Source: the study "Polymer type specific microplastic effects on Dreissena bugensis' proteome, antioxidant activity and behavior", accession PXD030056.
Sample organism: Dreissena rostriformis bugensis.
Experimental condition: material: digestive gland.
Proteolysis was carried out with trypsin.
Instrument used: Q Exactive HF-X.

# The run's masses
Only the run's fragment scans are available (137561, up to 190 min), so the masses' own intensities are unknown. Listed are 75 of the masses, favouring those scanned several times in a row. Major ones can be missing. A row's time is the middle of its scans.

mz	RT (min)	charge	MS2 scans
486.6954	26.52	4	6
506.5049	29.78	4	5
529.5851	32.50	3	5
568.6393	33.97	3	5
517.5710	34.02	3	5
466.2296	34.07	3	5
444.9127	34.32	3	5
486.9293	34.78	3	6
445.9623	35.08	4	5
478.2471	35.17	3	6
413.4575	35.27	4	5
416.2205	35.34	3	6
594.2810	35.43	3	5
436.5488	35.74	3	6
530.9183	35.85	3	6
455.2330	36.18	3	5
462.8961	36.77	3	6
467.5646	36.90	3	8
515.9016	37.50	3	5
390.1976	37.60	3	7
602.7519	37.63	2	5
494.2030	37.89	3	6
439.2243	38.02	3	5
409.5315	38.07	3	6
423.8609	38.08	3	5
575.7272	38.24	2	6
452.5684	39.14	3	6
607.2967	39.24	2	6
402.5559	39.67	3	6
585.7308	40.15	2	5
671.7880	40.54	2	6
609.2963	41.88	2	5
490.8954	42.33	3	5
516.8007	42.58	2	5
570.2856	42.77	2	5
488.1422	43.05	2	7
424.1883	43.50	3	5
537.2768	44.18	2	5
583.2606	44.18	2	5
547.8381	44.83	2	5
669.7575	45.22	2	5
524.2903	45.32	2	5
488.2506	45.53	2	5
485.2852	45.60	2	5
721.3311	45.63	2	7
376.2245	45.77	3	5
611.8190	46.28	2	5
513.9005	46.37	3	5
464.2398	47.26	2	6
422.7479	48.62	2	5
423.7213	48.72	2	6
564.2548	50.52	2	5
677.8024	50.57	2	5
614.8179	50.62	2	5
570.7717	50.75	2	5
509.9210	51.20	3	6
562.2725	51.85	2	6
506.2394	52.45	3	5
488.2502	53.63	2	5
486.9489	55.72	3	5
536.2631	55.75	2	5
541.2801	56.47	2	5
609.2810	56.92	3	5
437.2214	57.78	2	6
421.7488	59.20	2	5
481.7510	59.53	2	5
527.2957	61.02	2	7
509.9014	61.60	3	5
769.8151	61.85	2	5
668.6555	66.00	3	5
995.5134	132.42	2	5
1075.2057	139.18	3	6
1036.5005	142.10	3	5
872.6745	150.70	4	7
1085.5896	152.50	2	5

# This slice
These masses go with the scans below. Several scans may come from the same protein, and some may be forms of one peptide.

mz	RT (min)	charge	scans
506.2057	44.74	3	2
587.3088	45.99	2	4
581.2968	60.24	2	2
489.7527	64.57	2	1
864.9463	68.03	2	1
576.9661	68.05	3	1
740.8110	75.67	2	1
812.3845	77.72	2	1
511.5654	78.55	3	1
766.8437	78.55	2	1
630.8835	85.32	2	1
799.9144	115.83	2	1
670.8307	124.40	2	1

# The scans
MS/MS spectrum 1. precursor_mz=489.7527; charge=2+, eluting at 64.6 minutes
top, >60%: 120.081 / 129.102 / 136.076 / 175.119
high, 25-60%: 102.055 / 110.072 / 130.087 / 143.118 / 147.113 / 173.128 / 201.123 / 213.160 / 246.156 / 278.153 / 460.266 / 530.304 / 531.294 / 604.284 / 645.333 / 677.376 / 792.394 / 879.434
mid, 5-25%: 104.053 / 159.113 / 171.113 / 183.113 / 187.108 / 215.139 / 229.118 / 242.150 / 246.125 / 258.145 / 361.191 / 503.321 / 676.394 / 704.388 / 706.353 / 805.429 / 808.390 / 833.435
Peaks accounted for: 120.081 = F immonium | 175.119 = y1 | 530.304 = y5 | 677.376 = y6 | 792.394 = y7 | 879.434 = y8 | 159.113 = a2 | 187.108 = b2 | 242.150 = GLA internal
What it could be:
- VSDFGLANR, very strong, 99%
Protein: Tyrosine-protein kinase (DPMN_115108, A0A9D4QTG2, Dreissena polymorpha)

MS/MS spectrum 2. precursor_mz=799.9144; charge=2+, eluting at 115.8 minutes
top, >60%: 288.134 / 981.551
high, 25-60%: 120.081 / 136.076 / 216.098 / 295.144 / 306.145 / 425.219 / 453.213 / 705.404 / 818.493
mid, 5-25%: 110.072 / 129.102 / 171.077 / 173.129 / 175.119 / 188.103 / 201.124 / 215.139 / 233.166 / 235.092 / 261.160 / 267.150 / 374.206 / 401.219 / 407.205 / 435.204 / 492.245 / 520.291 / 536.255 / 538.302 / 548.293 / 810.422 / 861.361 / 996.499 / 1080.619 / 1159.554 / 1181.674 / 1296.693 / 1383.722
Peaks accounted for: 981.551 = y8 | 120.081 = F immonium | 136.076 = Y immonium | 705.404 = y6 | 216.098 = b2 | 818.493 = y7 | 175.119 = y1 | 1080.619 = y9 | 188.103 = a2 | 1181.674 = y10 | 1383.722 = y12 | 233.166 = FI-CO internal | 201.124 = TV internal | 261.160 = FI internal | 1296.693 = y11 | 173.129 = TV-CO internal
What it could be:
- NTSDTVYLGNFIVR, very strong, 99%
Protein: N-acetyltransferase domain-containing protein (DPMN_097000, A0A9D4R4B6, Dreissena polymorpha)

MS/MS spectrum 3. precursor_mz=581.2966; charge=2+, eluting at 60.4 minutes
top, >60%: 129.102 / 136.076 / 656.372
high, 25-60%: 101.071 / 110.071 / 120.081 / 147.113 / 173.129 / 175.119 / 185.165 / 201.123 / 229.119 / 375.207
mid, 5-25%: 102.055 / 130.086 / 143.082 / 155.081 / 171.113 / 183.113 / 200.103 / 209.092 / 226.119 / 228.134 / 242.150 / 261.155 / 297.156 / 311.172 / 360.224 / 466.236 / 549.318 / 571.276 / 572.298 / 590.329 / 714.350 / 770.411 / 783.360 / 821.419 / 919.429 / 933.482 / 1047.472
Peaks accounted for: 129.102 = y1-H2O | 136.076 = Y immonium | 656.372 = y7 | 201.123 = a2 | 229.119 = b2 | 147.113 = y1 | 101.071 = Q immonium | 297.156 = PAQ internal | 933.482 = y9 | 261.155 = y3 | 130.086 = y1-NH3 | 770.411 = y8 | 572.298 = precursor-H2O++ | 360.224 = y4
What it could be:
- IDYNPAQVGGK, very strong, 99%
Protein: Tyrosine-protein kinase (DPMN_115108, A0A9D4QTG2, Dreissena polymorpha)

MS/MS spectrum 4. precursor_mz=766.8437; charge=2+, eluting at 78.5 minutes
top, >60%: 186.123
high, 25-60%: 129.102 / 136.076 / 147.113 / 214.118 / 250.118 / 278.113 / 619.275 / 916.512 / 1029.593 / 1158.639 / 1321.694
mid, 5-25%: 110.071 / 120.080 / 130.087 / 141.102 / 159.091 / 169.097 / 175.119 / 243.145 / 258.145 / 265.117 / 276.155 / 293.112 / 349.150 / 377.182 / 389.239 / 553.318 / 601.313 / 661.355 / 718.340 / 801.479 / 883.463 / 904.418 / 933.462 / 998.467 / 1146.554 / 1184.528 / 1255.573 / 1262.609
Peaks accounted for: 250.118 = a2 | 136.076 = Y immonium | 129.102 = y1-H2O | 278.113 = b2 | 147.113 = y1 | 349.150 = b3 | 998.467 = y8 | 130.087 = y1-NH3 | 120.080 = F immonium | 1184.528 = y9 | 159.091 = W immonium | 1255.573 = y10 | 553.318 = y4
What it could be:
- NYAWDQSDKFMK, strong, 90%
Protein: Calcyclin-binding protein (DPMN_153136, A0A9D4FML7, Dreissena polymorpha)

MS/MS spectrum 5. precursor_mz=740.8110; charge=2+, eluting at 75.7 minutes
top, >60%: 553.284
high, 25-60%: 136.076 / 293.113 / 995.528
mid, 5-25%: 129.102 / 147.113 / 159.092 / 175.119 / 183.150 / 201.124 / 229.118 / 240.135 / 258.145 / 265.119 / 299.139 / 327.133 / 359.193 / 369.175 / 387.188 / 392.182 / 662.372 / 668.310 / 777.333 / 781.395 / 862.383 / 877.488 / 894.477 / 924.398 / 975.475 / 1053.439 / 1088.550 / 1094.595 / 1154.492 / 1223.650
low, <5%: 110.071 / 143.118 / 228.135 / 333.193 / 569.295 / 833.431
Peaks accounted for: 136.076 = Y immonium | 299.139 = a2 | 924.398 = y7 | 175.119 = y1 | 1154.492 = y9 | 777.333 = y6 | 1053.439 = y8 | 327.133 = b2
What it could be:
- YYTEFDMQNNR, very strong, 99%
Protein: Peptidase A1 domain-containing protein (DPMN_011432, A0A9D4S1U7, Dreissena polymorpha)
Another precursor seems to contribute: GTVEVTILDPSGHR [z=2] - 258.145 = b3 | 387.188 = b4 | 553.284 = y5 | 668.310 = y6 | 781.395 = y7 | 894.477 = y8 | 995.528 = y9 | 1094.595 = y10

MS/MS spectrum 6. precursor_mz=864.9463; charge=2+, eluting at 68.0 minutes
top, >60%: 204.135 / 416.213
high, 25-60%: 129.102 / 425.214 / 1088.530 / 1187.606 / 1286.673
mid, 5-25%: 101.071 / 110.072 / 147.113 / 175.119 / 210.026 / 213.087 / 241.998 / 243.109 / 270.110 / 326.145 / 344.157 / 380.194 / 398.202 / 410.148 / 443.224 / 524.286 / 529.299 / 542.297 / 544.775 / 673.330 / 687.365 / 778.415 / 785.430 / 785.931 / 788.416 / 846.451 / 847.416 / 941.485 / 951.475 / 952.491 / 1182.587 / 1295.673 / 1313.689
Peaks accounted for: 416.213 = y4 | 204.135 = y2 | 1088.530 = y10 | 129.102 = y1-H2O | 1187.606 = y11 | 425.214 = b5-H2O | 1286.673 = y12 | 344.157 = b4 | 398.202 = y4-H2O | 326.145 = b4-H2O | 951.475 = y9 | 443.224 = b5 | 788.416 = y8 | 243.109 = b3 | 778.415 = b8 | 1313.689 = b13 | 1295.673 = b13-H2O | 524.286 = b6-H2O | 101.071 = Q immonium | 529.299 = y5 | 1182.587 = b12-H2O | 270.110 = PDG internal | 687.365 = y7 | 941.485 = b9 | 147.113 = y1 | 542.297 = b6 | 213.087 = PD internal | 110.072 = H immonium | 544.775 = y10++
What it could be:
- GGQTVVVHYTGTLPDGK, very strong, 99%
Protein: peptidylprolyl isomerase (DPMN_192565, A0A9D3Y3F6, Dreissena polymorpha)

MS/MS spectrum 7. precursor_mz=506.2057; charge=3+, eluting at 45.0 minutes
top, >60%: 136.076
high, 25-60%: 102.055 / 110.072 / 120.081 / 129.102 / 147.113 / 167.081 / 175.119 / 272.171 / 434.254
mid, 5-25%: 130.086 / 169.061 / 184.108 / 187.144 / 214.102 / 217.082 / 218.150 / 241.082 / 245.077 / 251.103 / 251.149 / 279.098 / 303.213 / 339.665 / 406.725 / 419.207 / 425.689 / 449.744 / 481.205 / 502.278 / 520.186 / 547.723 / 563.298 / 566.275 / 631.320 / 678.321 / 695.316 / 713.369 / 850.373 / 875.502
Peaks accounted for: 136.076 = Y immonium | 175.119 = y1 | 434.254 = y3 | 102.055 = E immonium | 850.373 = y7 | 678.321 = y5 | 481.205 = y8-H2O++ | 520.186 = b4-H2O | 425.689 = y7++ | 563.298 = y4 | 547.723 = y9++ | 339.665 = y5++ | 303.213 = y2
What it could be:
- QMYDEGDDEMKR, very strong, 99%
Protein: Calcyclin-binding protein (DPMN_153136, A0A9D4FML7, Dreissena polymorpha)

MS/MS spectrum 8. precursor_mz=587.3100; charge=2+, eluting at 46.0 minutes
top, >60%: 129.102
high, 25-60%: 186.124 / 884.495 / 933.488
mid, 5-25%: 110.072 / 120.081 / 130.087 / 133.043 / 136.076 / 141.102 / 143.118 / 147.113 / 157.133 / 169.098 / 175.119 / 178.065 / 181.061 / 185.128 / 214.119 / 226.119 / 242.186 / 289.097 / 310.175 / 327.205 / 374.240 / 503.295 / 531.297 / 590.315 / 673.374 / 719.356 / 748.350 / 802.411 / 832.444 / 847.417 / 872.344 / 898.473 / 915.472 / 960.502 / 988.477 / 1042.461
Peaks accounted for: 129.102 = y1-H2O | 186.124 = a2 | 214.119 = b2 | 147.113 = y1 | 960.502 = y9 | 847.417 = y8 | 748.350 = y7 | 130.087 = y1-NH3 | 327.205 = b3 | 310.175 = b3-NH3
What it could be:
- NVLVNEEGTAK, strong, 90%
Protein: Tyrosine-protein kinase (DPMN_115108, A0A9D4QTG2, Dreissena polymorpha)

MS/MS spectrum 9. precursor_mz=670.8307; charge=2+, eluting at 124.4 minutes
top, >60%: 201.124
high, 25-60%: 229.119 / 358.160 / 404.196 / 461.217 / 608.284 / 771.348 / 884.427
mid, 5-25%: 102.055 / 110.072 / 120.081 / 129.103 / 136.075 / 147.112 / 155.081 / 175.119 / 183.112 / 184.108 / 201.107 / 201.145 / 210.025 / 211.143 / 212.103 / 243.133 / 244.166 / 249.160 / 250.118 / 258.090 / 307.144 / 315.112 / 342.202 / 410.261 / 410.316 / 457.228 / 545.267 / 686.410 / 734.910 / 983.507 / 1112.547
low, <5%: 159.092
Peaks accounted for: 201.124 = a2 | 229.119 = b2 | 461.217 = y4 | 358.160 = b3 | 771.348 = y6 | 608.284 = y5 | 404.196 = y3 | 884.427 = y7 | 120.081 = F immonium | 136.075 = Y immonium | 129.103 = y1-H2O | 983.507 = y8 | 147.112 = y1 | 457.228 = b4 | 1112.547 = y9 | 102.055 = E immonium | 258.090 = PC(+57.02) internal | 315.112 = GPC(+57.02) internal | 307.144 = y2 | 342.202 = LEV internal | 155.081 = GP internal | 243.133 = LE internal
What it could be:
- DLEVLYFGPC(+57.02)K, very strong, 99%
Protein: Kazal-like domain-containing protein (DPMN_008777, A0A9D4RXC3, Dreissena polymorpha)

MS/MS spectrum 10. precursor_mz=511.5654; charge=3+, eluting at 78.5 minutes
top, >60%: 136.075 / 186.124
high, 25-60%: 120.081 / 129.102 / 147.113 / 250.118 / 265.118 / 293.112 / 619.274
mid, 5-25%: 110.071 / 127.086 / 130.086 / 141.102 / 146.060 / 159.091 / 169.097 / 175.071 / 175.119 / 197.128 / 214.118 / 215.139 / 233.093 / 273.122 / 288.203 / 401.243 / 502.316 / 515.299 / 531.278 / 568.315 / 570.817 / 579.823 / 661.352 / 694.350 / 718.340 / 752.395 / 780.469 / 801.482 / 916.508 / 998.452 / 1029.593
Peaks accounted for: 136.075 = Y immonium | 129.102 = y1-H2O | 147.113 = y1 | 120.081 = F immonium | 619.274 = b10-H2O++ | 250.118 = a2 | 159.091 = W immonium | 130.086 = y1-NH3 | 998.452 = y8
What it could be:
- NYAWDQSDKFMK, weak, 60%
Protein: Calcyclin-binding protein (DPMN_153136, A0A9D4FML7, Dreissena polymorpha), if the peptide is right

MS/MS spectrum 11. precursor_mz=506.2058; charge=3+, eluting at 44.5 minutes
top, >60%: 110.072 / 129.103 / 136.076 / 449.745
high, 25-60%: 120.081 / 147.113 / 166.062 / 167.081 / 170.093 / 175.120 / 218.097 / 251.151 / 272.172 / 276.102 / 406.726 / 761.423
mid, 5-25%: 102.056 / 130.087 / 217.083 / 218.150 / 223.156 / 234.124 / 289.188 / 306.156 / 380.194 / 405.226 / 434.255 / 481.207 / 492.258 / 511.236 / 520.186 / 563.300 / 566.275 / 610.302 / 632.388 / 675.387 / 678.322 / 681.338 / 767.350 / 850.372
The same precursor as scan 7 and at about the same time. The peaks in common include that scan's y1, y3, y4, y5 and y7.
Peaks accounted for: 136.076 = Y immonium | 175.120 = y1 | 102.056 = E immonium | 850.372 = y7 | 678.322 = y5 | 434.255 = y3 | 481.207 = y8-H2O++ | 563.300 = y4 | 520.186 = b4-H2O
What it could be:
- QMYDEGDDEMKR, strong, 90%
Protein: Calcyclin-binding protein (DPMN_153136, A0A9D4FML7, Dreissena polymorpha)

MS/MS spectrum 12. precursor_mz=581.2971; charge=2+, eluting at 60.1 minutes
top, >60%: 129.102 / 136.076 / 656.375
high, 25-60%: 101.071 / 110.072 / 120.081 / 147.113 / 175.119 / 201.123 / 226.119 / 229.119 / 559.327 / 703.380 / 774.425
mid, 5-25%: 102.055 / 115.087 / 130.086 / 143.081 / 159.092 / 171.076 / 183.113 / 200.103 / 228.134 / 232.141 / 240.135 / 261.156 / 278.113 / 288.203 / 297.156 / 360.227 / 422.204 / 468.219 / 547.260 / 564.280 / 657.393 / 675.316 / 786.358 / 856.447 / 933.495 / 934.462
The same precursor as scan 3 and at about the same time. Shared peaks include scan 3's b2, y1, y3, y4, y7 and y9.
Peaks accounted for: 129.102 = y1-H2O | 136.076 = Y immonium | 656.375 = y7 | 147.113 = y1 | 229.119 = b2 | 559.327 = y6 | 201.123 = a2 | 101.071 = Q immonium | 297.156 = PAQ internal | 130.086 = y1-NH3 | 933.495 = y9 | 360.227 = y4 | 261.156 = y3
What it could be:
- IDYNPAQVGGK, very strong, 99%
Protein: Tyrosine-protein kinase (DPMN_115108, A0A9D4QTG2, Dreissena polymorpha)

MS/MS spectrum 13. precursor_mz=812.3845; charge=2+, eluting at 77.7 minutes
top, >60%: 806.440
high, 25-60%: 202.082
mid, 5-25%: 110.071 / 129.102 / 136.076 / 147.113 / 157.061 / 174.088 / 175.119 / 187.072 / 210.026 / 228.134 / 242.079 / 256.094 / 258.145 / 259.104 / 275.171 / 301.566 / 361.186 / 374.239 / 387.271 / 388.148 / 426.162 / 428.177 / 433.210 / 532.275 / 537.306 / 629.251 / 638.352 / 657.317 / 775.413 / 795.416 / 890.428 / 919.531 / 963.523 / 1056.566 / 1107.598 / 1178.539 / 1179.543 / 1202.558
Peaks accounted for: 806.440 = y7 | 202.082 = b2 | 228.134 = VQ internal | 129.102 = y1-H2O | 919.531 = y8 | 532.275 = PATYV internal | 374.239 = y3 | 433.210 = PATY internal | 1107.598 = y10 | 638.352 = y5 | 174.088 = a2 | 147.113 = y1 | 187.072 = GE internal | 258.145 = y2-NH3 | 388.148 = b4 | 136.076 = Y immonium | 275.171 = y2 | 259.104 = b3 | 242.079 = b3-NH3 | 537.306 = y4
What it could be:
- NSGEEGMIPATYVQK, very strong, 99%
Protein: Tyrosine-protein kinase (DPMN_115108, A0A9D4QTG2, Dreissena polymorpha)

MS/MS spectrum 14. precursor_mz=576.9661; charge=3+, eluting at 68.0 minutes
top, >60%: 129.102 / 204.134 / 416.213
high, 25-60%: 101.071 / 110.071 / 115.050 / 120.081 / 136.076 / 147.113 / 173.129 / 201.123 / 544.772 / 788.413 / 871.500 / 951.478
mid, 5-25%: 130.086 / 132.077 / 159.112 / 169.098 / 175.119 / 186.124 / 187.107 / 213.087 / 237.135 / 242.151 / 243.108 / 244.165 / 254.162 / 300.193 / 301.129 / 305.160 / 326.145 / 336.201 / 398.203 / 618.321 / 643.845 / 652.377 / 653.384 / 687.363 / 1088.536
Same neutral mass as scan 6, in a different charge state and at about the same time. Shared peaks include scan 6's y1, y2, y4, y7, y8, y9, y10 and y10++.
Peaks accounted for: 416.213 = y4 | 129.102 = y1-H2O | 204.134 = y2 | 110.071 = H immonium | 101.071 = Q immonium | 136.076 = Y immonium | 115.050 = b2 | 544.772 = y10++ | 788.413 = y8 | 951.478 = y9 | 147.113 = y1 | 201.123 = TV internal | 173.129 = TV-CO internal | 237.135 = VH internal | 213.087 = PD internal | 687.363 = y7 | 1088.536 = y10 | 398.203 = y4-H2O | 336.201 = VVH internal | 301.129 = HY internal | 300.193 = TVV internal | 243.108 = b3 | 186.124 = y2-H2O | 326.145 = b4-H2O | 130.086 = y1-NH3 | 187.107 = y2-NH3 | 643.845 = y12++
What it could be:
- GGQTVVVHYTGTLPDGK, very strong, 99%
Protein: peptidylprolyl isomerase (DPMN_192565, A0A9D3Y3F6, Dreissena polymorpha)

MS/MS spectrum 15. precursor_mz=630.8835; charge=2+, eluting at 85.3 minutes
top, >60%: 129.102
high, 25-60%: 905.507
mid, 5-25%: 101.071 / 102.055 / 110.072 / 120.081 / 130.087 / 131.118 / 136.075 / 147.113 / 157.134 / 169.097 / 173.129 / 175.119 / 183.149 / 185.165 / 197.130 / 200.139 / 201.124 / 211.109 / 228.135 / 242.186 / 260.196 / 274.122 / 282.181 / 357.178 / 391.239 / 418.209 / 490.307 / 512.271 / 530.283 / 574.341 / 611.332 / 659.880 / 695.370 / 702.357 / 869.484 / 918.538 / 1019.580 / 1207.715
Peaks accounted for: 129.102 = y1-H2O | 1019.580 = y9 | 147.113 = y1 | 242.186 = b2 | 391.239 = y3 | 260.196 = y2 | 574.341 = y10++ | 130.087 = y1-NH3 | 918.538 = y8 | 490.307 = y4
What it could be:
- IKTDTVLVMLK, very strong, 99%
Protein: Calcyclin-binding protein (DPMN_153136, A0A9D4FML7, Dreissena polymorpha)

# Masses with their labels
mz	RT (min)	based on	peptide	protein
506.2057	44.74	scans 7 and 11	QMYDEGDDEMKR	Calcyclin-binding protein (A0A9D4FML7)
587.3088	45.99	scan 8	NVLVNEEGTAK	Tyrosine-protein kinase (A0A9D4QTG2)
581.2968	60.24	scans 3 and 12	IDYNPAQVGGK	Tyrosine-protein kinase (A0A9D4QTG2)
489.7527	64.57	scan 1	VSDFGLANR	Tyrosine-protein kinase (A0A9D4QTG2)
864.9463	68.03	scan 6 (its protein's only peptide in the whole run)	GGQTVVVHYTGTLPDGK	peptidylprolyl isomerase (A0A9D3Y3F6) (rests on one peptide)
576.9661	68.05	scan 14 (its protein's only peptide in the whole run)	GGQTVVVHYTGTLPDGK	peptidylprolyl isomerase (A0A9D3Y3F6) (rests on one peptide)
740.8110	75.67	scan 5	YYTEFDMQNNR	Peptidase A1 domain-containing protein (A0A9D4S1U7)
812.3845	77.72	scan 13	NSGEEGMIPATYVQK	Tyrosine-protein kinase (A0A9D4QTG2)
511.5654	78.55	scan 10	NYAWDQSDKFMK (uncertain)	Calcyclin-binding protein (A0A9D4FML7), if the peptide is right
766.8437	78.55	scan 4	NYAWDQSDKFMK	Calcyclin-binding protein (A0A9D4FML7)
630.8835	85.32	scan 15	IKTDTVLVMLK	Calcyclin-binding protein (A0A9D4FML7)
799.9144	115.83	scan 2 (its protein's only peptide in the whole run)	NTSDTVYLGNFIVR	N-acetyltransferase domain-containing protein (A0A9D4R4B6) (rests on one peptide)
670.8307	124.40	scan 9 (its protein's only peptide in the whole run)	DLEVLYFGPC(+57.02)K	Kazal-like domain-containing protein (A0A9D4RXC3) (rests on one peptide)

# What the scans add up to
- Scans 1, 3, 8, 12 and 13: 4 peptides of Tyrosine-protein kinase (DPMN_115108, A0A9D4QTG2, Dreissena polymorpha). These scans cover residues 52-66 and 317-347 of its 448 residues.
- Scans 4, 7, 11 and 15: 3 peptides of Calcyclin-binding protein (DPMN_153136, A0A9D4FML7, Dreissena polymorpha). These scans cover residues 77-88, 145-155 and 199-210 of its 229 residues. Scan 10 may belong here too.